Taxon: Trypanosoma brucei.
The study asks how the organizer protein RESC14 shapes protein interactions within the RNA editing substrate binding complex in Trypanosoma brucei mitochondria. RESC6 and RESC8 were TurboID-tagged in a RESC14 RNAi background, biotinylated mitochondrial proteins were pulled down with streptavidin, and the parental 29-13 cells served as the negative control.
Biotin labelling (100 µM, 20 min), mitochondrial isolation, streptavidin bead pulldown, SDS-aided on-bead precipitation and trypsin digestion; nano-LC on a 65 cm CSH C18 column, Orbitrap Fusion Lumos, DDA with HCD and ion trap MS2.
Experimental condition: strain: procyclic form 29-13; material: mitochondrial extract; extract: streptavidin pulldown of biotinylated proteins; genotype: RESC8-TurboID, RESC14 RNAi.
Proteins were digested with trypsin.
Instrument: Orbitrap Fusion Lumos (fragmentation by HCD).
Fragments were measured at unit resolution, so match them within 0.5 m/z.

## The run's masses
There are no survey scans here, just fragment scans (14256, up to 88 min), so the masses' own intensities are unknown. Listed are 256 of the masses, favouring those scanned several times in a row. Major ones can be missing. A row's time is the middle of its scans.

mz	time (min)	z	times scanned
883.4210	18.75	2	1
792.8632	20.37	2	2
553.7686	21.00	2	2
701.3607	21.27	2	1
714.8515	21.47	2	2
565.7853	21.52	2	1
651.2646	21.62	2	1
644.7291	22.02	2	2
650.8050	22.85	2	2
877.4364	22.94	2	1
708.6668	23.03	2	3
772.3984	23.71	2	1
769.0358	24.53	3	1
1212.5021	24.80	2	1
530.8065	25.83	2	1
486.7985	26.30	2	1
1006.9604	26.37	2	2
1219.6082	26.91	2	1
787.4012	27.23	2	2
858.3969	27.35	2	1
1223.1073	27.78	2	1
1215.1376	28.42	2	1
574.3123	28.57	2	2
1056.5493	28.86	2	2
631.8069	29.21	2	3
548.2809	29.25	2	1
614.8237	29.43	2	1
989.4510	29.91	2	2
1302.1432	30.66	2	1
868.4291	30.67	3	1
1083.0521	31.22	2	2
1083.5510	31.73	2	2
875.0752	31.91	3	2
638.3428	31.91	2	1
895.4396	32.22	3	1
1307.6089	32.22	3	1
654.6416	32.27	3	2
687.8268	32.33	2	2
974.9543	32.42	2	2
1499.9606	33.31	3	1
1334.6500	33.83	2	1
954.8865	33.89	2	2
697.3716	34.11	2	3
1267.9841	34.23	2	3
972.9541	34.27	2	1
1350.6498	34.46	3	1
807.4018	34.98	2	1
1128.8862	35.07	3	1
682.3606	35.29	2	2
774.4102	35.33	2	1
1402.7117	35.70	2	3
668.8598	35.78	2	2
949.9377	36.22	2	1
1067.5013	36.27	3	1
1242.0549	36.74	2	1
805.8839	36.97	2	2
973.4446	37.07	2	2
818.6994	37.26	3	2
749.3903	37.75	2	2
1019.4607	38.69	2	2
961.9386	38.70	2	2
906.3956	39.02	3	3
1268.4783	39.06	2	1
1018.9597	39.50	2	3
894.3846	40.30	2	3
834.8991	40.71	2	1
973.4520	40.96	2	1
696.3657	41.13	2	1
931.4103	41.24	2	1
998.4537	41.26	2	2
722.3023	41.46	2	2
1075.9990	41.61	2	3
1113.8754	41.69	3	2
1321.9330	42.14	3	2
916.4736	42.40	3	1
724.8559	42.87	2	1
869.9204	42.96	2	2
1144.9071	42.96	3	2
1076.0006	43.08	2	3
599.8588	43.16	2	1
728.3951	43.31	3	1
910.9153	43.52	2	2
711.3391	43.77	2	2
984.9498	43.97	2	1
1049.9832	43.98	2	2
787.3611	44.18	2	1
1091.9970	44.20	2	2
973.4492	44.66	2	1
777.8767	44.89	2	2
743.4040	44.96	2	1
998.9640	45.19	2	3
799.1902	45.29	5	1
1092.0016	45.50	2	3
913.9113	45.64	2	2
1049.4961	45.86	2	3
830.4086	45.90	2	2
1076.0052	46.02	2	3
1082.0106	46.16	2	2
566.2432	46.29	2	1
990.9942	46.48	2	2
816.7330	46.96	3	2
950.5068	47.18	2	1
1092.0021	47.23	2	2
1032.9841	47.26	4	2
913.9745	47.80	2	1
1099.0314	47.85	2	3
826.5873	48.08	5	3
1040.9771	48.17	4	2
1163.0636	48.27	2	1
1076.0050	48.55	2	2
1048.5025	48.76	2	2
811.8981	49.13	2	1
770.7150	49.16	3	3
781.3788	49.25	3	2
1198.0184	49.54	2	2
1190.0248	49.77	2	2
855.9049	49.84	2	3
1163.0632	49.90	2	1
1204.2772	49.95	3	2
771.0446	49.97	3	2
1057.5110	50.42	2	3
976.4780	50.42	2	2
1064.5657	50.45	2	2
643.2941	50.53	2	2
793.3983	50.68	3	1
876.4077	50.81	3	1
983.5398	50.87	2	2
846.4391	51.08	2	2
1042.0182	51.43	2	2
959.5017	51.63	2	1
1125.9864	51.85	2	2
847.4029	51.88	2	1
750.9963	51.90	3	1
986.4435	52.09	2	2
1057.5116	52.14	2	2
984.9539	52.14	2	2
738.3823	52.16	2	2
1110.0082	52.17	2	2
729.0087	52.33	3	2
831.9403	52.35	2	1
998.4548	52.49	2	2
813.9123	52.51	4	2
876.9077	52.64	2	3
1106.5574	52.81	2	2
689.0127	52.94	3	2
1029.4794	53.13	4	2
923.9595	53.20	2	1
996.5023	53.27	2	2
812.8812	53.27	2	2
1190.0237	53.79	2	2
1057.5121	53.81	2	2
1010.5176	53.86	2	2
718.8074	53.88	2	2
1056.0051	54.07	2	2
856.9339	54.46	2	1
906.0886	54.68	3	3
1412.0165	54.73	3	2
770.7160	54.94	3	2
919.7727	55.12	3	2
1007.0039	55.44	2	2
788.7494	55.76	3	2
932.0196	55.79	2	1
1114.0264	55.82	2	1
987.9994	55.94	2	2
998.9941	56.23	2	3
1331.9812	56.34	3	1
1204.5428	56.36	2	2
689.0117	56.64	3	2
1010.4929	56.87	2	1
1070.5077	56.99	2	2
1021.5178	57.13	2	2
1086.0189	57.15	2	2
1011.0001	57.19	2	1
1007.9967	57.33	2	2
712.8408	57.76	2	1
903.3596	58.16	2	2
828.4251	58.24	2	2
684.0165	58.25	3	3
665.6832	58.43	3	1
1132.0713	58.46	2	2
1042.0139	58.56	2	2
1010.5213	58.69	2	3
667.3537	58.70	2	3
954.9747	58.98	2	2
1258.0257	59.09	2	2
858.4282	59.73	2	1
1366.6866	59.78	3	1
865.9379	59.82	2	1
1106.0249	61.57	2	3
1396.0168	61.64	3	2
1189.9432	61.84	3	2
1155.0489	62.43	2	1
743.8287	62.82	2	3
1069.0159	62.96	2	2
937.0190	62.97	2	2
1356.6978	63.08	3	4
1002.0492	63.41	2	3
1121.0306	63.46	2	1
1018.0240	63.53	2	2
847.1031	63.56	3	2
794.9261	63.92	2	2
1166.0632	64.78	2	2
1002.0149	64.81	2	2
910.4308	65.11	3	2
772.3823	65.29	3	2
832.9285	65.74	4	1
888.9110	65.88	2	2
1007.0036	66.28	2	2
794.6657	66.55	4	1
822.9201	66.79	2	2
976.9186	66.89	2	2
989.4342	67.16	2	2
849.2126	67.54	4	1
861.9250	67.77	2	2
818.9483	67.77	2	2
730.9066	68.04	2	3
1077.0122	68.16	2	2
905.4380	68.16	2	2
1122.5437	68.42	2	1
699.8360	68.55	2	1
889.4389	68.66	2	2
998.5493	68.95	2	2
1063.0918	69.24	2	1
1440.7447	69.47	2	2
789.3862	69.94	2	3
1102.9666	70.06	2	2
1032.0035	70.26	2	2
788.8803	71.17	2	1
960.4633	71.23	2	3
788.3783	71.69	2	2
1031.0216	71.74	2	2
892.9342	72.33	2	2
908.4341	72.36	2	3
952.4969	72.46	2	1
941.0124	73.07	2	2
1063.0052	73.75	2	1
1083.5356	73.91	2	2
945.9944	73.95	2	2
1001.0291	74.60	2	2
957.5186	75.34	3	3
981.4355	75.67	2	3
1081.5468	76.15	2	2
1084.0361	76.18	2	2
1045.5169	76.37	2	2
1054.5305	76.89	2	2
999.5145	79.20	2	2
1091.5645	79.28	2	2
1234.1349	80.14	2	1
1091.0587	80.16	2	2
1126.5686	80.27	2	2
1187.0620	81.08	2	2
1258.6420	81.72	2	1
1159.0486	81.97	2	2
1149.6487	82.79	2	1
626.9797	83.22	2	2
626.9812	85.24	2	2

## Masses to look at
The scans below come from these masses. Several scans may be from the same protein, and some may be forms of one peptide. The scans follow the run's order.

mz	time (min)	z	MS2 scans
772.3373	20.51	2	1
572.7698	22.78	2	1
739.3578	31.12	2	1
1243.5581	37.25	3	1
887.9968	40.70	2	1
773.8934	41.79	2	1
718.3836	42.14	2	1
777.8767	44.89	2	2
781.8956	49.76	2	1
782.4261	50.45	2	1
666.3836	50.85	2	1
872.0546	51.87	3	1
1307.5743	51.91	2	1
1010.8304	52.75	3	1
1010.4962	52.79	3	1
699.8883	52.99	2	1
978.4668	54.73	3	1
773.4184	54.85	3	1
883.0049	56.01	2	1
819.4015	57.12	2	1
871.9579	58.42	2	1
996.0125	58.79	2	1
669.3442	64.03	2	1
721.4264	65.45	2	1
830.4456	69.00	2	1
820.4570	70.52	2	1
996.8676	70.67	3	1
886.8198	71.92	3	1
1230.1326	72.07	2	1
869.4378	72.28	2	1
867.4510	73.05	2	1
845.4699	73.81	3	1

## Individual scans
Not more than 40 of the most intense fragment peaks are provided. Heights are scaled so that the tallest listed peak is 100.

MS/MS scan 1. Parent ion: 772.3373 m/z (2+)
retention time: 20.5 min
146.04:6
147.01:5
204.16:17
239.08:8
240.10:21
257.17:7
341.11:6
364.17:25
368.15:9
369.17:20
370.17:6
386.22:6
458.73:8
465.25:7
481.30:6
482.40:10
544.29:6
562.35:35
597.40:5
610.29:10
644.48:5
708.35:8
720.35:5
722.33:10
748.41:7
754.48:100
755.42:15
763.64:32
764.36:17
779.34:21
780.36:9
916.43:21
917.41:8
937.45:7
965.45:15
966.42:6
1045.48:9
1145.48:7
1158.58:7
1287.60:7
ID: QQELEHGC(cam)PTC(cam)GK [0.99]
From: RNA editing complex protein MP63 (Tb10.6k15.2310, Q38AE3)
Labelled peaks:
- 204.16: y2
- 239.08: b2-H2O
- 240.10: b2-NH3
- 257.17: b2
- 364.17: y3
- 368.15: b3-H2O
- 369.17: b3-NH3
- 370.17: b3-NH3 13C
- 386.22: b3
- 458.73: y8^2
- 465.25: y4
- 481.30: b4-H2O
- 482.40: b4-NH3
- 544.29: y5-H2O
- 562.35: y5
- 610.29: b5-H2O
- 644.48: y11^2
- 708.35: y12^2
- 722.33: y6
- 748.41: b6-NH3
- 763.64: p-H2O^2
- 779.34: y7
- 780.36: y7 13C
- 916.43: y8
- 917.41: y8 13C
- 965.45: b8-NH3
- 966.42: b8-NH3 13C
- 1045.48: y9
- 1158.58: y10
- 1287.60: y11

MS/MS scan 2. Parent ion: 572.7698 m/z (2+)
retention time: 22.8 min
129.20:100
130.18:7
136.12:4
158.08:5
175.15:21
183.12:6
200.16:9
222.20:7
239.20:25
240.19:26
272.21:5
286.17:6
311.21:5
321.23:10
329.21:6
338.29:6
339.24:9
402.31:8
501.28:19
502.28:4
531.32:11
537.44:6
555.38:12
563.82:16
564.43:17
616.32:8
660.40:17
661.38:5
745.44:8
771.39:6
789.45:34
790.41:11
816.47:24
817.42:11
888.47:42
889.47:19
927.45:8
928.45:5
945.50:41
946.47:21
ID: AKEAEDYYR [0.99]
From: Phytoene synthase (Tb11.01.1660, Q383T9)
Labelled peaks:
- 136.12: Imm-Y
- 158.08: y1-NH3
- 175.15: y1
- 183.12: b2-NH3
- 200.16: b2
- 311.21: b3-H2O
- 321.23: y2-NH3
- 329.21: b3
- 338.29: y2
- 501.28: y3
- 502.28: y3 13C
- 537.44: y8^2
- 563.82: p-H2O^2
- 616.32: y4
- 745.44: y5
- 789.45: b7-H2O
- 816.47: y6
- 817.42: y6 13C
- 927.45: y7-H2O
- 945.50: y7
- 946.47: y7 13C

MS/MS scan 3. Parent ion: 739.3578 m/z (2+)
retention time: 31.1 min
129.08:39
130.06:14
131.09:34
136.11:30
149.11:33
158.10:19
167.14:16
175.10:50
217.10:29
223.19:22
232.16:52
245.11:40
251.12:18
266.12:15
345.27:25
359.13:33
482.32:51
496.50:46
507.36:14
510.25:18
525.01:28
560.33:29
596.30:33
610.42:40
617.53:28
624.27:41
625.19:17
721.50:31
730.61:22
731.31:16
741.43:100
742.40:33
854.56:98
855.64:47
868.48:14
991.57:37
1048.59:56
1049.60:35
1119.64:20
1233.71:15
ID: DENAGHLMQHIGR [0.99]
From: Phytoene synthase (Tb11.01.1660, Q383T9)
Labelled peaks:
- 158.10: y1-NH3
- 175.10: y1
- 217.10: a2
- 232.16: y2
- 245.11: b2
- 345.27: y3
- 359.13: b3
- 482.32: y4
- 496.50: y8^2
- 525.01: y9^2
- 560.33: y10^2
- 610.42: y5
- 617.53: y11^2
- 624.27: b6
- 625.19: b6 13C
- 730.61: p-H2O^2
- 741.43: y6
- 742.40: y6 13C
- 854.56: y7
- 855.64: y7 13C
- 868.48: b8
- 991.57: y8
- 1048.59: y9
- 1049.60: y9 13C
- 1119.64: y10
- 1233.71: y11

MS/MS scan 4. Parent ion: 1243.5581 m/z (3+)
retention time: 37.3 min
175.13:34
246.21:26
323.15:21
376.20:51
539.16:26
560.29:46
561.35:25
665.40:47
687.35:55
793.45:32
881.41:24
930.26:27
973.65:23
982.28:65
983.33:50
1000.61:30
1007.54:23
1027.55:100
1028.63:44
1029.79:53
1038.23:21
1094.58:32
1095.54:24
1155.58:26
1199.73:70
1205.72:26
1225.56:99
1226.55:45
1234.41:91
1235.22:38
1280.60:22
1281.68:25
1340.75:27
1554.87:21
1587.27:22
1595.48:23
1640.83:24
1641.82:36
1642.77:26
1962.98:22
ID: DPYYYNQFHNQQQQYNQQANQPHQSQQFR isolated at M+1 [0.45]; DPYYYN(deam)QFHNQQQQYNQQANQPHQSQQFR [0.05]; DPYYYNQFHN(deam)QQQQYNQQANQPHQSQQFR [0.05]; DPYYYNQFHNQQQQYN(deam)QQANQPHQSQQFR [0.05]
From: Uncharacterized protein (Tb03.30P12.1020, Q57ZA6), if the peptide is right
Labelled peaks, assuming the first:
- 175.13: y1
- 376.20: b3
- 539.16: b4
- 560.29: y4-H2O
- 665.40: y5
- 793.45: y6
- 1000.61: b15-H2O^2
- 1027.55: y8
- 1028.63: y8 13C
- 1155.58: y9
- 1340.75: y11
- 1595.48: y25^2

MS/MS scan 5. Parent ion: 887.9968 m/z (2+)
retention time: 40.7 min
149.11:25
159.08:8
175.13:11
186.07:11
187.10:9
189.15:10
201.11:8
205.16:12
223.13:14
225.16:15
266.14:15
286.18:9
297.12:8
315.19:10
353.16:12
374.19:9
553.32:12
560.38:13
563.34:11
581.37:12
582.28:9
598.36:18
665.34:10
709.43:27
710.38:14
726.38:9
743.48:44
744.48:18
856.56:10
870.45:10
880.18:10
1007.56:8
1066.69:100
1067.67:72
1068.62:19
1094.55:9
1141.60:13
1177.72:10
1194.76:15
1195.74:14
ID: TALASHQPILPPSVSTR [0.90]
From: Uncharacterized protein (Tb03.25B21.124, Q57XJ6)
Labelled peaks:
- 175.13: y1
- 286.18: b3
- 553.32: a6
- 563.34: b6-H2O
- 581.37: b6
- 709.43: b7
- 710.38: b7 13C
- 726.38: y7-NH3
- 743.48: y7
- 744.48: y7 13C
- 856.56: y8
- 1066.69: y10
- 1067.67: y10 13C
- 1177.72: y11-NH3
- 1194.76: y11
- 1195.74: y11 13C

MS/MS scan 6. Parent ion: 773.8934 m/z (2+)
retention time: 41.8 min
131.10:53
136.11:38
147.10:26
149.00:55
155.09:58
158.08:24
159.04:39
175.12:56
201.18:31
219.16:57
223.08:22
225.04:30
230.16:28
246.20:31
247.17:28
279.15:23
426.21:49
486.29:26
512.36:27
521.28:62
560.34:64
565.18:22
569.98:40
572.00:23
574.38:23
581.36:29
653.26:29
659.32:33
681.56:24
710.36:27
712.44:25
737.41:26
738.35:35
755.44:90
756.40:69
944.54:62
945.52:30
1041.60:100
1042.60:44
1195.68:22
ID: no confident match

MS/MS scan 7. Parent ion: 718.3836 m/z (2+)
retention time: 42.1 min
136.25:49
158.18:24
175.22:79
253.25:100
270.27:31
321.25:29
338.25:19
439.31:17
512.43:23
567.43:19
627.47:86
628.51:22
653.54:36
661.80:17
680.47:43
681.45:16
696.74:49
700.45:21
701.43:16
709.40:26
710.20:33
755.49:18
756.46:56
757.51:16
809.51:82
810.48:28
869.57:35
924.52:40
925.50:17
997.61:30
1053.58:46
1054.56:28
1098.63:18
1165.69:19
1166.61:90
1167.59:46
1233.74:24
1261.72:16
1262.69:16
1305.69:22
ID: RLLEDFKVMER [0.60]
From: RanBP2-type domain-containing protein (Tb10.389.1400, Q389A9), if the peptide is right
Labelled peaks:
- 158.18: y1-NH3
- 175.22: y1
- 253.25: b2-NH3
- 270.27: b2
- 512.43: b4
- 627.47: b5
- 628.51: b5 13C
- 709.40: p-H2O^2
- 756.46: b6-H2O
- 757.51: b6-H2O 13C
- 809.51: y6
- 810.48: y6 13C
- 924.52: y7
- 925.50: y7 13C
- 1053.58: y8
- 1054.56: y8 13C
- 1166.61: y9
- 1167.59: y9 13C
- 1233.74: a10
- 1261.72: b10

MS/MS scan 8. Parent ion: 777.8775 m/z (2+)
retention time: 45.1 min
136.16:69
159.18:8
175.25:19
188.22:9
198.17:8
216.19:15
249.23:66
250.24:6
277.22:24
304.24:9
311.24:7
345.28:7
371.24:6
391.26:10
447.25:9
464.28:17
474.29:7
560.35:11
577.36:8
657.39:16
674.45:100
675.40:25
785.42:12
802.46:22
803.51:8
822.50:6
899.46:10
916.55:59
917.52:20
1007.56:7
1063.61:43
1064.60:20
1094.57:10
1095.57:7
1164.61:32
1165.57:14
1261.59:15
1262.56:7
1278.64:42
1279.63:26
ID: YLNTFNQPLC(cam)ER [0.99]
From: NAD-specific glutamate dehydrogenase (Tb09.160.4310, Q38EX6)
Labelled peaks:
- 175.25: y1
- 249.23: a2
- 277.22: b2
- 304.24: y2
- 391.26: b3
- 447.25: y3-NH3
- 464.28: y3
- 474.29: b4-H2O
- 560.35: y4-NH3
- 577.36: y4
- 657.39: y5-NH3
- 674.45: y5
- 675.40: y5 13C
- 785.42: y6-NH3
- 802.46: y6
- 803.51: y6 13C
- 899.46: y7-NH3
- 916.55: y7
- 917.52: y7 13C
- 1063.61: y8
- 1064.60: y8 13C
- 1164.61: y9
- 1165.57: y9 13C
- 1261.59: y10-NH3
- 1262.56: y10-NH3 13C
- 1278.64: y10
- 1279.63: y10 13C

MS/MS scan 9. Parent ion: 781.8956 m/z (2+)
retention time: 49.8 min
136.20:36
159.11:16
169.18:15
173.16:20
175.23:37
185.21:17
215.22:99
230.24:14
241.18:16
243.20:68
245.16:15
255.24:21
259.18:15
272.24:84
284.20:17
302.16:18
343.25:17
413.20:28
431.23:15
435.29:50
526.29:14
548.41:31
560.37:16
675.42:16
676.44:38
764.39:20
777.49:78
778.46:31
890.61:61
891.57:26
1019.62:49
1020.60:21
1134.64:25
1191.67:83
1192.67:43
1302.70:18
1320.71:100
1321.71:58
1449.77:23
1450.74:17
ID: IEEGDELTQLYPR [0.99]
From: SET domain-containing protein (Tb04.1D20.170, Q57Y34)
Labelled peaks:
- 136.20: Imm-Y
- 175.23: y1
- 215.22: a2
- 243.20: b2
- 255.24: y2-NH3
- 272.24: y2
- 435.29: y3
- 526.29: b5-H2O
- 548.41: y4
- 676.44: y5
- 777.49: y6
- 778.46: y6 13C
- 890.61: y7
- 891.57: y7 13C
- 1019.62: y8
- 1020.60: y8 13C
- 1134.64: y9
- 1191.67: y10
- 1192.67: y10 13C
- 1302.70: y11-H2O
- 1320.71: y11
- 1321.71: y11 13C
- 1449.77: y12
- 1450.74: y12 13C

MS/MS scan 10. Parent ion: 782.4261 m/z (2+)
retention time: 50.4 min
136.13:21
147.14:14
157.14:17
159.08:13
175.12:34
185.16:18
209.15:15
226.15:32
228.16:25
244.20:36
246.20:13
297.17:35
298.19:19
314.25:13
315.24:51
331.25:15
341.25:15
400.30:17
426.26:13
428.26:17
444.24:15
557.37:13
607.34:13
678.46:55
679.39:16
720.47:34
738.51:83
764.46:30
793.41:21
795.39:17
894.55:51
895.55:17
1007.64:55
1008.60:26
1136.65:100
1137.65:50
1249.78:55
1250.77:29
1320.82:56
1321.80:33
ID: DKAIELTDAYLGVR [0.99]
From: EngB-type G domain-containing protein (Tb07.22O10.800, Q57XL1)
Labelled peaks:
- 136.13: Imm-Y
- 157.14: y1-H2O
- 175.12: y1
- 226.15: b2-H2O
- 244.20: b2
- 297.17: b3-H2O
- 314.25: y3-NH3
- 315.24: b3
- 331.25: y3
- 400.30: a4
- 426.26: y4-H2O
- 428.26: b4
- 444.24: y4
- 557.37: b5
- 607.34: y5
- 678.46: y6
- 679.39: y6 13C
- 793.41: y7
- 894.55: y8
- 895.55: y8 13C
- 1007.64: y9
- 1008.60: y9 13C
- 1136.65: y10
- 1137.65: y10 13C
- 1249.78: y11
- 1250.77: y11 13C
- 1320.82: y12
- 1321.80: y12 13C

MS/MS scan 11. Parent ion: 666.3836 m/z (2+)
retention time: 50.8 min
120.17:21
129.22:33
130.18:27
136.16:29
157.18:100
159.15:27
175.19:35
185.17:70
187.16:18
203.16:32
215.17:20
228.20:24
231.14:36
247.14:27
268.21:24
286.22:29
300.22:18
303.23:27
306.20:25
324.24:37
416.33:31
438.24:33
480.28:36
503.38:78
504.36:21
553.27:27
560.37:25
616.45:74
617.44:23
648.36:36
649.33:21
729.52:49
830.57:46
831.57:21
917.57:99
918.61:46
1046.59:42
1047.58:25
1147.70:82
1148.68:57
ID: REFLLEQLQR [0.40]; NLTLAC(cam)RISKR [0.35]
From: DNA topoisomerase 2 (Tb11.01.3390, Q383C4), if the peptide is right
Labelled peaks, assuming the first:
- 120.17: Imm-F
- 129.22: a1
- 157.18: y1-H2O
- 175.19: y1
- 268.21: b2-H2O
- 286.22: b2
- 303.23: y2
- 416.33: y3
- 1046.59: y8
- 1047.58: y8 13C

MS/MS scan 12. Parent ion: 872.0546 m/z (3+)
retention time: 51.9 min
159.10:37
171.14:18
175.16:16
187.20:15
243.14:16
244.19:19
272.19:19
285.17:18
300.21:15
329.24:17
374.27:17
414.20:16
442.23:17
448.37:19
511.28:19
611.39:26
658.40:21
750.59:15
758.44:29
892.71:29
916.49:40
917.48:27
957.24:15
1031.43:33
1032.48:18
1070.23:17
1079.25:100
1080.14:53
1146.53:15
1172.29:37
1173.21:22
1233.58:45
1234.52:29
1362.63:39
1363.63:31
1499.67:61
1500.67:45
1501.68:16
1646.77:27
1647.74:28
ID: SALGEPFEHFHESDDSAFYIC(cam)R [0.99]
From: NAD-specific glutamate dehydrogenase (Tb09.160.4310, Q38EX6)
Labelled peaks:
- 159.10: b2
- 175.16: y1
- 244.19: a3
- 272.19: b3
- 329.24: b4
- 448.37: y3
- 611.39: y4
- 750.59: y12^2
- 758.44: y5
- 892.71: y14^2
- 916.49: y7
- 917.48: y7 13C
- 957.24: y15^2
- 1031.43: y8
- 1032.48: y8 13C
- 1070.23: y17-H2O^2
- 1079.25: y17^2
- 1146.53: y9
- 1172.29: y19^2
- 1233.58: y10
- 1234.52: y10 13C
- 1362.63: y11
- 1363.63: y11 13C
- 1499.67: y12
- 1500.67: y12 13C
- 1646.77: y13
- 1647.74: y13 13C

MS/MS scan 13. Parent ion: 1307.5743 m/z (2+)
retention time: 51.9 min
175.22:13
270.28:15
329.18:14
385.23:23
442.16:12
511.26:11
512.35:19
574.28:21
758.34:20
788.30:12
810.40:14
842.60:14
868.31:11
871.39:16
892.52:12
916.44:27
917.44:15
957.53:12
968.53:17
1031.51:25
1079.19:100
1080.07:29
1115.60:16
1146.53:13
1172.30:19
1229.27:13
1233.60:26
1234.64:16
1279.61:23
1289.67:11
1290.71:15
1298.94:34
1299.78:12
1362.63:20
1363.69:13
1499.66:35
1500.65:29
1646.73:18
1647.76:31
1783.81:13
Same neutral mass as scan 12, in a different charge state and at about the same time. Recurring here: that scan's y9, y10, y11, y12, y13, y14^2, y17^2 and y19^2.
ID: SALGEPFEHFHESDDSAFYIC(cam)R [0.99]
From: NAD-specific glutamate dehydrogenase (Tb09.160.4310, Q38EX6)
Labelled peaks:
- 175.22: y1
- 329.18: b4
- 758.34: y5
- 892.52: y14^2
- 916.44: y7
- 917.44: y7 13C
- 968.53: b9
- 1031.51: y8
- 1079.19: y17^2
- 1115.60: b10
- 1146.53: y9
- 1172.30: y19^2
- 1233.60: y10
- 1298.94: p-H2O^2
- 1362.63: y11
- 1499.66: y12
- 1500.65: y12 13C
- 1646.73: y13
- 1783.81: y14

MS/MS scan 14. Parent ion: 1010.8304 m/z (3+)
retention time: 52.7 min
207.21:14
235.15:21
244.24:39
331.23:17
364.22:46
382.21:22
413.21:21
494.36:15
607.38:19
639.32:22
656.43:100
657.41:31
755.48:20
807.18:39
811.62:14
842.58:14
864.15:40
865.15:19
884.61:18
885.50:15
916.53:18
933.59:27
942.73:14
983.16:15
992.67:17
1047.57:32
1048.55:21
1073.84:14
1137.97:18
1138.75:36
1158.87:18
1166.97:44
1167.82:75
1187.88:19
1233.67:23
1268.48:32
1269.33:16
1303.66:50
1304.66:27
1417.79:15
ID: FSFLSDPSERHPPDALSVYEVPNNSPK isolated at M+1 [0.65]
From: SET domain-containing protein (Tb04.1D20.170, Q57Y34), if the peptide is right
Labelled peaks:
- 207.21: a2
- 235.15: b2
- 244.24: y2
- 331.23: y3
- 364.22: b3-H2O
- 382.21: b3
- 639.32: y6-NH3
- 656.43: y6
- 657.41: y6 13C
- 755.48: y7
- 807.18: b14^2
- 842.58: b15^2
- 864.15: y16^2
- 884.61: y8
- 933.59: b17-H2O^2
- 942.73: b17^2
- 983.16: b18-H2O^2
- 1047.57: y9
- 1048.55: y9 13C
- 1073.84: b19^2
- 1137.97: b20^2
- 1166.97: y21^2
- 1187.88: b21^2
- 1233.67: y11
- 1268.48: y23^2
- 1303.66: b11
- 1304.66: b11 13C
- 1417.79: y13

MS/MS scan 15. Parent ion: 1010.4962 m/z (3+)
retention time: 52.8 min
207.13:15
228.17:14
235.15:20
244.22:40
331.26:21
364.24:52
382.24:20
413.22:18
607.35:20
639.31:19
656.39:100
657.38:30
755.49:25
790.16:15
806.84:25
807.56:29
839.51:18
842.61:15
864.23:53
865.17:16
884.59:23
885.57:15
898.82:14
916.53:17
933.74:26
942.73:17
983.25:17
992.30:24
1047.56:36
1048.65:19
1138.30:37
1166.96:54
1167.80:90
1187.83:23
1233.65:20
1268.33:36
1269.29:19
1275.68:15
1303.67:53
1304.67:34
ID: FSFLSDPSERHPPDALSVYEVPNNSPK [0.99]
From: SET domain-containing protein (Tb04.1D20.170, Q57Y34)
Labelled peaks:
- 207.13: a2
- 235.15: b2
- 244.22: y2
- 331.26: y3
- 364.24: b3-H2O
- 382.24: b3
- 639.31: y6-NH3
- 656.39: y6
- 657.38: y6 13C
- 755.49: y7
- 842.61: b15^2
- 864.23: y16^2
- 884.59: y8
- 885.57: y8 13C
- 898.82: b16^2
- 933.74: b17-H2O^2
- 942.73: b17^2
- 983.25: b18-H2O^2
- 992.30: b18^2
- 1047.56: y9
- 1048.65: y9 13C
- 1138.30: b20^2
- 1166.96: y21^2
- 1187.83: b21^2
- 1233.65: y11
- 1268.33: y23^2
- 1275.68: a11
- 1303.67: b11
- 1304.67: b11 13C

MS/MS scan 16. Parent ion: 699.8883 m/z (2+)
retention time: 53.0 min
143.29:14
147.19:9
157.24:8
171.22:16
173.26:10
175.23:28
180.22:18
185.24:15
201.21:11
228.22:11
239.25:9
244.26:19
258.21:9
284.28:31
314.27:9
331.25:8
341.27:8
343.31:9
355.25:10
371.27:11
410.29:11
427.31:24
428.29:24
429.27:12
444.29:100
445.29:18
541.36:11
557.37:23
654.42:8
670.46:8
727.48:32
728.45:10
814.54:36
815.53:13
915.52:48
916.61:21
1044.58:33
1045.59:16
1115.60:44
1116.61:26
ID: GLIAETSGLIPGDR [0.99]
From: EngB-type G domain-containing protein (Tb07.22O10.800, Q57XL1)
Labelled peaks:
- 143.29: a2
- 157.24: y1-H2O
- 171.22: b2
- 175.23: y1
- 284.28: b3
- 355.25: b4
- 427.31: y4-NH3
- 444.29: y4
- 445.29: y4 13C
- 557.37: y5
- 654.42: b7-H2O
- 670.46: y6
- 727.48: y7
- 728.45: y7 13C
- 814.54: y8
- 815.53: y8 13C
- 915.52: y9
- 916.61: y9 13C
- 1044.58: y10
- 1045.59: y10 13C
- 1115.60: y11
- 1116.61: y11 13C

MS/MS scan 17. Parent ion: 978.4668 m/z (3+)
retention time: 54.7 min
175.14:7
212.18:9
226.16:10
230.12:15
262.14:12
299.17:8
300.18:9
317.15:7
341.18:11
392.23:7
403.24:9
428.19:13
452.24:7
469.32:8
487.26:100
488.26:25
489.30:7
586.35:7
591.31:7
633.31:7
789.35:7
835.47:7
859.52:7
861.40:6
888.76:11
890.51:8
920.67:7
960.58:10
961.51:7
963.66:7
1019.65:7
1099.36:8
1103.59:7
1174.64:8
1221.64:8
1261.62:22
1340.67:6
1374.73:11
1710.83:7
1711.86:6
ID: ESTQYQSALYSFGHLSQGYEAVPQDK [0.90]
From: Procyclic form surface glycoprotein (Tb10.26.0790, Q389L7)
Labelled peaks:
- 262.14: y2
- 300.18: b3-H2O
- 428.19: b4-H2O
- 469.32: y4-H2O
- 487.26: y4
- 488.26: y4 13C
- 586.35: y5
- 591.31: b5-H2O
- 963.66: y17^2
- 1099.36: y20^2
- 1174.64: b21^2
- 1221.64: y11

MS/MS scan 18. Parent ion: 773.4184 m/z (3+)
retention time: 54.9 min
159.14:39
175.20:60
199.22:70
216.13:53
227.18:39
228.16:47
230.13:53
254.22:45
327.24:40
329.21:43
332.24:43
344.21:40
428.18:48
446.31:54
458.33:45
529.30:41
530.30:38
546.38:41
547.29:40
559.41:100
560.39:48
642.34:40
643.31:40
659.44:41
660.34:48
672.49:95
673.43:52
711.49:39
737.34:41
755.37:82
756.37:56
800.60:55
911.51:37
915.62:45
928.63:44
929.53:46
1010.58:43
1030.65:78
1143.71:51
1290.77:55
ID: GTLASHSTSSVFLDDKLLASIR [0.99]
From: Uncharacterized protein (Tb03.25B21.124, Q57XJ6)
Labelled peaks:
- 159.14: b2
- 175.20: y1
- 254.22: b3-H2O
- 446.31: y4
- 559.41: y5
- 560.39: y5 13C
- 659.44: y18^3
- 672.49: y6
- 673.43: y6 13C
- 755.37: b8
- 800.60: y7
- 911.51: b10-H2O
- 915.62: y8
- 929.53: b10
- 1030.65: y9
- 1143.71: y10
- 1290.77: y11

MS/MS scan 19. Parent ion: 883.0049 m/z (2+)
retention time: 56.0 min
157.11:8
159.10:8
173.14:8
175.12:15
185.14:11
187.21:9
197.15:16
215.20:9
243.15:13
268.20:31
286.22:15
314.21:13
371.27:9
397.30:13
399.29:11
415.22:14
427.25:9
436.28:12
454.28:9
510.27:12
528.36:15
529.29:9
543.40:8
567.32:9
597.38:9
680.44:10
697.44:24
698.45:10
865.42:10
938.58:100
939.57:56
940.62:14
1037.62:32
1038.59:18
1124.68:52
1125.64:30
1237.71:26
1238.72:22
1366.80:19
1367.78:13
ID: LTALELSVGPSPGPSALR [0.99]
From: RNA-editing substrate-binding complex 6 protein domain-containing protein (Tb11.01.8430, Q381B6)
Labelled peaks:
- 157.11: y1-H2O
- 175.12: y1
- 187.21: a2
- 197.15: b2-H2O
- 215.20: b2
- 268.20: b3-H2O
- 286.22: b3
- 371.27: a4
- 399.29: b4
- 510.27: b5-H2O
- 528.36: b5
- 543.40: y5
- 680.44: y7-NH3
- 697.44: y7
- 698.45: y7 13C
- 938.58: y10
- 939.57: y10 13C
- 1037.62: y11
- 1038.59: y11 13C
- 1124.68: y12
- 1125.64: y12 13C
- 1237.71: y13
- 1238.72: y13 13C
- 1366.80: y14
- 1367.78: y14 13C

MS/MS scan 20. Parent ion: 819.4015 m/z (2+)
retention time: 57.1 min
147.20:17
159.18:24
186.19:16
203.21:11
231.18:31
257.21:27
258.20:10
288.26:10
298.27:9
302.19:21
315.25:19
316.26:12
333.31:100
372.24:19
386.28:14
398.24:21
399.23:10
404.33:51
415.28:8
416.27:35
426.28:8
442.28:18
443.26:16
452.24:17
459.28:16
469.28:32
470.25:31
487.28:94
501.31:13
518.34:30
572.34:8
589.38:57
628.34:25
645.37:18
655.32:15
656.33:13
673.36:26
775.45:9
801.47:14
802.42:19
ID: unknown

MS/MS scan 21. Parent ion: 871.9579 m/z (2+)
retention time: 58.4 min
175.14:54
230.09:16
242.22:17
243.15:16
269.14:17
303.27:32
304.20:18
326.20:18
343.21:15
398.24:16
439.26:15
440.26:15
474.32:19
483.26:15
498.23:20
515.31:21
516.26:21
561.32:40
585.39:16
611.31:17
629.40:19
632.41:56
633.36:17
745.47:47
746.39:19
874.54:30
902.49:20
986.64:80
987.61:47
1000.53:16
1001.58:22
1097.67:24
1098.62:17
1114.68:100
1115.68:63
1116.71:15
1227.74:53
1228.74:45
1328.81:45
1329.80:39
ID: GDGGQTLQLQLASALDR [0.99]
From: Uncharacterized protein (Tb04.5D20.670, Q57US3)
Labelled peaks:
- 175.14: y1
- 230.09: b3
- 269.14: b4-H2O
- 398.24: b5-NH3
- 474.32: y4
- 498.23: b6-H2O
- 516.26: b6
- 561.32: y5
- 611.31: b7-H2O
- 629.40: b7
- 632.41: y6
- 633.36: y6 13C
- 745.47: y7
- 746.39: y7 13C
- 986.64: y9
- 987.61: y9 13C
- 1097.67: y10-NH3
- 1098.62: y10-NH3 13C
- 1114.68: y10
- 1115.68: y10 13C
- 1227.74: y11
- 1228.74: y11 13C
- 1328.81: y12
- 1329.80: y12 13C

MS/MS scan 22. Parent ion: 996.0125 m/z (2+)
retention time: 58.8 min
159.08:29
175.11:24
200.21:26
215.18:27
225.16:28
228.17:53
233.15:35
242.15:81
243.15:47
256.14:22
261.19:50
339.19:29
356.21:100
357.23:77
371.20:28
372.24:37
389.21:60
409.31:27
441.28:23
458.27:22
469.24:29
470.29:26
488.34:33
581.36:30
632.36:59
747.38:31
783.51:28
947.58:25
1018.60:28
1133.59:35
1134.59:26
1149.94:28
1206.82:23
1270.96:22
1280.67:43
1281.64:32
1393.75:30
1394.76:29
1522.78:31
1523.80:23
ID: LQNIELFDASLDGSVQNK [0.99]
From: Heat shock protein, mitochondrial, putative (Tb11.02.0250, Q386P5)
Labelled peaks:
- 225.16: b2-NH3
- 242.15: b2
- 261.19: y2
- 339.19: b3-NH3
- 356.21: b3
- 371.20: y3-H2O
- 372.24: y3-NH3
- 389.21: y3
- 441.28: a4
- 469.24: b4
- 488.34: y4
- 581.36: b5-NH3
- 632.36: y6
- 747.38: y7
- 947.58: y9
- 1018.60: y10
- 1133.59: y11
- 1134.59: y11 13C
- 1280.67: y12
- 1281.64: y12 13C
- 1393.75: y13
- 1394.76: y13 13C
- 1522.78: y14
- 1523.80: y14 13C

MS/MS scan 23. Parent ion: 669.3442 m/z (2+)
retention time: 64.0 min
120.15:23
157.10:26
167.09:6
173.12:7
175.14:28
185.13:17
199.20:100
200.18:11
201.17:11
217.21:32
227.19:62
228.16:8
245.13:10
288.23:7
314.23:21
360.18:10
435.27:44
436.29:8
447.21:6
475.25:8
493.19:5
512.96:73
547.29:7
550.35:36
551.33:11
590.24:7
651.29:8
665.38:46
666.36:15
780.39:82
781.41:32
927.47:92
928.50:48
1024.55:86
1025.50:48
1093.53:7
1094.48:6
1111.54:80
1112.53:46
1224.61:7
ID: LLSPFDDDFIR [0.99]
From: SET domain-containing protein (Tb04.1D20.170, Q57Y34)
Labelled peaks:
- 120.15: Imm-F
- 157.10: y1-H2O
- 175.14: y1
- 199.20: a2
- 227.19: b2
- 288.23: y2
- 314.23: b3
- 435.27: y3
- 436.29: y3 13C
- 512.96: y8^2
- 547.29: y9-H2O^2
- 550.35: y4
- 551.33: y4 13C
- 665.38: y5
- 666.36: y5 13C
- 780.39: y6
- 781.41: y6 13C
- 927.47: y7
- 928.50: y7 13C
- 1024.55: y8
- 1025.50: y8 13C
- 1093.53: y9-H2O
- 1111.54: y9
- 1112.53: y9 13C
- 1224.61: y10

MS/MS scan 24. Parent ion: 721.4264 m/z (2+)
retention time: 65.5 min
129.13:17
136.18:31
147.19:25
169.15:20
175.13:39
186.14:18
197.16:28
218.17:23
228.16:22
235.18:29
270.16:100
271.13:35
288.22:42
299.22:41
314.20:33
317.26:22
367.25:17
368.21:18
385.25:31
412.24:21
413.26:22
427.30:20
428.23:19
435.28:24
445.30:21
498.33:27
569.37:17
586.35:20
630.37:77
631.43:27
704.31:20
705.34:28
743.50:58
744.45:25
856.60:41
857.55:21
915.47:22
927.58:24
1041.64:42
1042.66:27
ID: SSLLNALLGQQVAK [0.99]
From: EngB-type G domain-containing protein (Tb07.22O10.800, Q57XL1)
Labelled peaks:
- 129.13: y1-H2O
- 147.19: y1
- 175.13: b2
- 218.17: y2
- 270.16: b3-H2O
- 288.22: b3
- 299.22: y3-H2O
- 317.26: y3
- 427.30: y4-H2O
- 445.30: y4
- 498.33: b5-NH3
- 569.37: b6-NH3
- 586.35: b6
- 630.37: y6
- 631.43: y6 13C
- 743.50: y7
- 744.45: y7 13C
- 856.60: y8
- 857.55: y8 13C
- 927.58: y9
- 1041.64: y10
- 1042.66: y10 13C

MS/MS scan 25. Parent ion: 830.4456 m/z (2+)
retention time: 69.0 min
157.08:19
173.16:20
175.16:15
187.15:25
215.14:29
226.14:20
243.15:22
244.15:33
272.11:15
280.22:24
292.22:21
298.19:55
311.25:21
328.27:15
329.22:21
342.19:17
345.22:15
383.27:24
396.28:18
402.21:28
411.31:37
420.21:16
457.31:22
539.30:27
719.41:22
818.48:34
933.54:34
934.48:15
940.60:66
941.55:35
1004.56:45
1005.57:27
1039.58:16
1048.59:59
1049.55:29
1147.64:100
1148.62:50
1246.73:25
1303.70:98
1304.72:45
ID: VGSLGVVDDVTC(cam)LLGR [0.99]
From: Chaperonin HSP60, mitochondrial (Tb06.4F7.210, Q586A7)
Labelled peaks:
- 157.08: b2
- 175.16: y1
- 215.14: y2-NH3
- 226.14: b3-H2O
- 244.15: b3
- 328.27: y3-NH3
- 329.22: a4
- 345.22: y3
- 396.28: b5-H2O
- 719.41: y6
- 818.48: y7
- 933.54: y8
- 934.48: y8 13C
- 1048.59: y9
- 1049.55: y9 13C
- 1147.64: y10
- 1148.62: y10 13C
- 1246.73: y11
- 1303.70: y12
- 1304.72: y12 13C

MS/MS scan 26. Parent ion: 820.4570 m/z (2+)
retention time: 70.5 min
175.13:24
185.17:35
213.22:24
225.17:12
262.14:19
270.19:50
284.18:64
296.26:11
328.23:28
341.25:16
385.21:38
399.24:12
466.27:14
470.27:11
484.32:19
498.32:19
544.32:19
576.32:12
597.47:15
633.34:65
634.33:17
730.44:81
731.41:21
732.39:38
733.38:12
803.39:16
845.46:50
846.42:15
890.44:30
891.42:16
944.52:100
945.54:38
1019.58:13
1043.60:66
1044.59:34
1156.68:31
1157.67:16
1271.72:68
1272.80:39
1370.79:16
ID: VGLVDLVVDGEQQLR [0.99]
From: Enoyl-CoA delta isomerase 1, mitochondrial (Tb08.30P3.50, Q57V74)
Labelled peaks:
- 175.13: y1
- 270.19: b3
- 341.25: a4
- 399.24: y3-NH3
- 466.27: b5-H2O
- 484.32: b5
- 544.32: y4
- 597.47: b6
- 730.44: y6
- 731.41: y6 13C
- 845.46: y7
- 846.42: y7 13C
- 944.52: y8
- 945.54: y8 13C
- 1043.60: y9
- 1044.59: y9 13C
- 1156.68: y10
- 1157.67: y10 13C
- 1271.72: y11
- 1272.80: y11 13C
- 1370.79: y12

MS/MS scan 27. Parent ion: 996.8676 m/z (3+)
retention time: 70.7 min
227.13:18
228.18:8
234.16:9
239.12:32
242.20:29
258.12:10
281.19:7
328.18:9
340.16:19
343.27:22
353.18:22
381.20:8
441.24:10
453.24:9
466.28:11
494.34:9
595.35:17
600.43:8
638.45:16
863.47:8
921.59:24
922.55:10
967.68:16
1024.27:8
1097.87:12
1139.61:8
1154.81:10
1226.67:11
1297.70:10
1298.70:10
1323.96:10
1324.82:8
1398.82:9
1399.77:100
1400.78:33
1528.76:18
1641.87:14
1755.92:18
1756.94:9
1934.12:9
ID: LKTPEIIFLGPDEHTAGTFPSVGSLFSK [0.99]
From: NAD-specific glutamate dehydrogenase (Tb09.160.4310, Q38EX6)
Labelled peaks:
- 234.16: y2
- 242.20: b2
- 343.27: b3
- 381.20: y3
- 494.34: y4
- 638.45: y6
- 921.59: y9
- 922.55: y9 13C
- 967.68: y19^2
- 1024.27: y20^2
- 1097.87: y21^2
- 1226.67: y12
- 1297.70: y13
- 1298.70: y13 13C
- 1323.96: y25^2
- 1398.82: y14

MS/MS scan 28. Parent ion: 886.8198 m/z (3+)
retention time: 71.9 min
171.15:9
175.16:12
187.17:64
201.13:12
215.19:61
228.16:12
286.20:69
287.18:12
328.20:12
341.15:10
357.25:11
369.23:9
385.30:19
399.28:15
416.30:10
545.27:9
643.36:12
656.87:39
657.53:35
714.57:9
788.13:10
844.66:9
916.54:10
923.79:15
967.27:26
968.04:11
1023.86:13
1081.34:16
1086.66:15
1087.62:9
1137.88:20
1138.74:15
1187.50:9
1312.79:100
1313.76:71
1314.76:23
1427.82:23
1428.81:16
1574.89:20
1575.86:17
ID: TLAVLDISASLFDPEGLNKEELKR [0.99]
From: NAD-specific glutamate dehydrogenase (Tb09.160.4310, Q38EX6)
Labelled peaks:
- 175.16: y1
- 187.17: a2
- 215.19: b2
- 286.20: b3
- 385.30: b4
- 399.28: y3-NH3
- 416.30: y3
- 545.27: y4
- 656.87: y11^2
- 714.57: y12^2
- 788.13: y13^2
- 844.66: y14^2
- 916.54: y7
- 923.79: y16^2
- 967.27: y17^2
- 1023.86: y18^2
- 1081.34: y19^2
- 1086.66: y9
- 1087.62: y9 13C
- 1137.88: y20^2
- 1187.50: y21^2
- 1312.79: y11
- 1313.76: y11 13C
- 1427.82: y12
- 1428.81: y12 13C
- 1574.89: y13
- 1575.86: y13 13C

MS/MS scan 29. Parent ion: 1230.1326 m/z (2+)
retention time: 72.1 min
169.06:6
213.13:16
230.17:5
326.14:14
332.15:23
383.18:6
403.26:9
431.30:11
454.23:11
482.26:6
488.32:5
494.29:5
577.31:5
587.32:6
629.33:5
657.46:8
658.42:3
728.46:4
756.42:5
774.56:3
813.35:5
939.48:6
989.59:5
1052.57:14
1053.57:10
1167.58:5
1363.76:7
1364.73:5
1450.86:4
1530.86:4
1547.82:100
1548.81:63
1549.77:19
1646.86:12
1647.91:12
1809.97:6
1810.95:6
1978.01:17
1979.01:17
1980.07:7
ID: GVPDLPAYVPSPVDLSSTSPFGTR [0.90]
From: RNA editing complex protein MP63 (Tb10.6k15.2310, Q38AE3)
Labelled peaks:
- 454.23: a5
- 482.26: b5
- 577.31: y5
- 774.56: y15^2
- 813.35: b8
- 939.48: y9
- 989.59: y19^2
- 1052.57: y10
- 1053.57: y10 13C
- 1167.58: y11
- 1363.76: y13
- 1364.73: y13 13C
- 1450.86: y14
- 1530.86: y15-NH3
- 1547.82: y15
- 1548.81: y15 13C
- 1646.86: y16
- 1647.91: y16 13C
- 1809.97: y17
- 1810.95: y17 13C
- 1978.01: y19
- 1979.01: y19 13C
- 1980.07: b20

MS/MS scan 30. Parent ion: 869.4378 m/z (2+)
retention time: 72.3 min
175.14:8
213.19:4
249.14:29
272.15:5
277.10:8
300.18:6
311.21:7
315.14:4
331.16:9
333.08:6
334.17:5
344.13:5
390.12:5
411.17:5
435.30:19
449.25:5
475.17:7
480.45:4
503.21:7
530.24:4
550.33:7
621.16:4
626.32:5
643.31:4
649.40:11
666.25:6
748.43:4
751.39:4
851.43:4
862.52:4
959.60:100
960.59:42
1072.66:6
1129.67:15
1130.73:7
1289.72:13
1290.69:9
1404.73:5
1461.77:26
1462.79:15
ID: YLGDC(cam)GLPNVVDFIR [0.99]
From: Hypoxanthine-guanine phosphoribosyltransferase, putative (Tb10.70.6660, Q38CA1)
Labelled peaks:
- 175.14: y1
- 249.14: a2
- 277.10: b2
- 334.17: b3
- 435.30: y3
- 449.25: b4
- 480.45: y8^2
- 550.33: y4
- 649.40: y5
- 666.25: b6
- 748.43: y6
- 751.39: a7
- 862.52: y7
- 959.60: y8
- 960.59: y8 13C
- 1072.66: y9
- 1129.67: y10
- 1130.73: y10 13C
- 1289.72: y11
- 1290.69: y11 13C
- 1404.73: y12
- 1461.77: y13
- 1462.79: y13 13C

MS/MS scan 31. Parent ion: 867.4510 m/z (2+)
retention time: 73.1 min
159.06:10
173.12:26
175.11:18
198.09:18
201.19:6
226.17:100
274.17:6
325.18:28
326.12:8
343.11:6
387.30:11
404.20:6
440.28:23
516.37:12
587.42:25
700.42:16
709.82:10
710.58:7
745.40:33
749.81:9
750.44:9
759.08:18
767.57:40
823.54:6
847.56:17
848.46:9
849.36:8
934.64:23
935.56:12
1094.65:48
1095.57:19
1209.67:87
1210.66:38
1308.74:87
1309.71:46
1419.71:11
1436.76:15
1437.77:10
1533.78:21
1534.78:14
ID: SIPQVDC(cam)SFIAELVR [0.99]
From: Rhodanese domain-containing protein (Tb05.28F8.480, Q57W37)
Labelled peaks:
- 173.12: a2
- 175.11: y1
- 201.19: b2
- 274.17: y2
- 387.30: y3
- 516.37: y4
- 587.42: y5
- 700.42: y6
- 767.57: y13^2
- 847.56: y7
- 848.46: y7 13C
- 934.64: y8
- 935.56: y8 13C
- 1094.65: y9
- 1095.57: y9 13C
- 1209.67: y10
- 1210.66: y10 13C
- 1308.74: y11
- 1309.71: y11 13C
- 1419.71: y12-NH3
- 1436.76: y12
- 1437.77: y12 13C
- 1533.78: y13
- 1534.78: y13 13C

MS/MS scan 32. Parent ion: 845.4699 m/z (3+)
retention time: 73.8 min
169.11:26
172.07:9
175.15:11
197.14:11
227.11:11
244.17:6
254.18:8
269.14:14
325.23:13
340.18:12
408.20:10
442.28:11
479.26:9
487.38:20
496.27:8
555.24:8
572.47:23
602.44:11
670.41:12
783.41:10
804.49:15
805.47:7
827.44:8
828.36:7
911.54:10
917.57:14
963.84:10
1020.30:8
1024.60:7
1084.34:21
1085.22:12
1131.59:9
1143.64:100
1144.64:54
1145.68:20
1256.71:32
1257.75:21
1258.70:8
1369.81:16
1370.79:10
ID: GNPVGAIAEIDKILPEISDDALKR [0.99]
From: Uncharacterized protein (Tb03.25B21.124, Q57XJ6)
Labelled peaks:
- 172.07: b2
- 175.15: y1
- 244.17: y4^2
- 269.14: b3
- 408.20: b5-NH3
- 479.26: b6-NH3
- 487.38: y4
- 496.27: b6
- 572.47: y10^2
- 602.44: y5
- 804.49: y7
- 805.47: y7 13C
- 917.57: y8
- 963.84: y17^2
- 1020.30: y18^2
- 1024.60: b20^2
- 1084.34: y20^2
- 1143.64: y10
- 1144.64: y10 13C
- 1256.71: y11
- 1257.75: y11 13C
- 1369.81: y12
- 1370.79: y12 13C

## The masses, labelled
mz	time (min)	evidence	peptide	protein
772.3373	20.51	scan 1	QQELEHGC(cam)PTC(cam)GK	RNA editing complex protein MP63 (Q38AE3)
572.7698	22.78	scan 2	AKEAEDYYR	Phytoene synthase (Q383T9)
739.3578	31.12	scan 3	DENAGHLMQHIGR	Phytoene synthase (Q383T9)
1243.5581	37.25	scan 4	DPYYYNQFHNQQQQYNQQANQPHQSQQFR isolated at M+1 (only a guess)	Uncharacterized protein (Q57ZA6), if the peptide is right
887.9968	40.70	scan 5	TALASHQPILPPSVSTR	Tb03.25B21.124
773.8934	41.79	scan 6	unknown	-
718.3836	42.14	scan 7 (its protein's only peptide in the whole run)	RLLEDFKVMER (uncertain)	RanBP2-type domain-containing protein (Q389A9), if the peptide is right (rests on one peptide)
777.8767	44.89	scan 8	YLNTFNQPLC(cam)ER	NAD-specific glutamate dehydrogenase (Q38EX6)
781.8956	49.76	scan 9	IEEGDELTQLYPR	Tb04.1D20.170
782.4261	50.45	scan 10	DKAIELTDAYLGVR	Tb07.22O10.800
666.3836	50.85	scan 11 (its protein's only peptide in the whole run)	REFLLEQLQR (only a guess)	DNA topoisomerase 2 (Q383C4), if the peptide is right (rests on one peptide)
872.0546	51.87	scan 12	SALGEPFEHFHESDDSAFYIC(cam)R	NAD-specific glutamate dehydrogenase (Q38EX6)
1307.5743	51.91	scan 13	SALGEPFEHFHESDDSAFYIC(cam)R	NAD-specific glutamate dehydrogenase (Q38EX6)
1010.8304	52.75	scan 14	FSFLSDPSERHPPDALSVYEVPNNSPK isolated at M+1 (uncertain)	Tb04.1D20.170, if the peptide is right
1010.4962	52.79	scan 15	FSFLSDPSERHPPDALSVYEVPNNSPK	Tb04.1D20.170
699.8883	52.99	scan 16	GLIAETSGLIPGDR	Tb07.22O10.800
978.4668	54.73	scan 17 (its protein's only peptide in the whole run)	ESTQYQSALYSFGHLSQGYEAVPQDK	Procyclic form surface glycoprotein (Q389L7) (rests on one peptide)
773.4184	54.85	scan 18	GTLASHSTSSVFLDDKLLASIR	Tb03.25B21.124
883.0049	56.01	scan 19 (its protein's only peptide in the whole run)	LTALELSVGPSPGPSALR	RNA-editing substrate-binding complex 6 protein domain-containing protein (Q381B6) (rests on one peptide)
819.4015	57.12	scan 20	unknown	-
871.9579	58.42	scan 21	GDGGQTLQLQLASALDR	Tb04.5D20.670
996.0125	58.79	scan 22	LQNIELFDASLDGSVQNK	Heat shock protein, mitochondrial, putative (Q386P5)
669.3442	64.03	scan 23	LLSPFDDDFIR	Tb04.1D20.170
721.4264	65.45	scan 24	SSLLNALLGQQVAK	Tb07.22O10.800
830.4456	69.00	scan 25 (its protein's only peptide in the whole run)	VGSLGVVDDVTC(cam)LLGR	Tb06.4F7.210 (rests on one peptide)
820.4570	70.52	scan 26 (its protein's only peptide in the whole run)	VGLVDLVVDGEQQLR	Tb08.30P3.50 (rests on one peptide)
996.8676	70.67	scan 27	LKTPEIIFLGPDEHTAGTFPSVGSLFSK	NAD-specific glutamate dehydrogenase (Q38EX6)
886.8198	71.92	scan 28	TLAVLDISASLFDPEGLNKEELKR	NAD-specific glutamate dehydrogenase (Q38EX6)
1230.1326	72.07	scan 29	GVPDLPAYVPSPVDLSSTSPFGTR	RNA editing complex protein MP63 (Q38AE3)
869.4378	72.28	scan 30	YLGDC(cam)GLPNVVDFIR	Hypoxanthine-guanine phosphoribosyltransferase, putative (Q38CA1)
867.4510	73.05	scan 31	SIPQVDC(cam)SFIAELVR	Tb05.28F8.480
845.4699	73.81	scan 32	GNPVGAIAEIDKILPEISDDALKR	Tb03.25B21.124

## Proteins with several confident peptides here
- Scans 1 and 29: 2 peptides of RNA editing complex protein MP63 (Tb10.6k15.2310, Q38AE3). These scans cover residues 403-415 and 448-471 of its 587 residues.
- Scans 2 and 3: 2 peptides of Phytoene synthase (Tb11.01.1660, Q383T9). These scans cover residues 173-181 and 374-386 of its 553 residues.
- Scans 5, 18 and 32: 3 peptides of Uncharacterized protein (Tb03.25B21.124, Q57XJ6). These scans cover residues 10-26, 75-98 and 301-322 of its 483 residues.
- Scans 8, 12, 13, 27 and 28: 4 peptides of NAD-specific glutamate dehydrogenase (Tb09.160.4310, Q38EX6). These scans cover residues 88-109, 526-537, 561-588 and 663-686 of its 992 residues.
- Scans 9, 15 and 23: 3 peptides of SET domain-containing protein (Tb04.1D20.170, Q57Y34). These scans cover residues 63-89, 288-298 and 519-531 of its 563 residues. Scan 14 may belong here too.
- Scans 10, 16 and 24: 3 peptides of EngB-type G domain-containing protein (Tb07.22O10.800, Q57XL1). These scans cover residues 234-247, 309-322 and 412-425 of its 900 residues.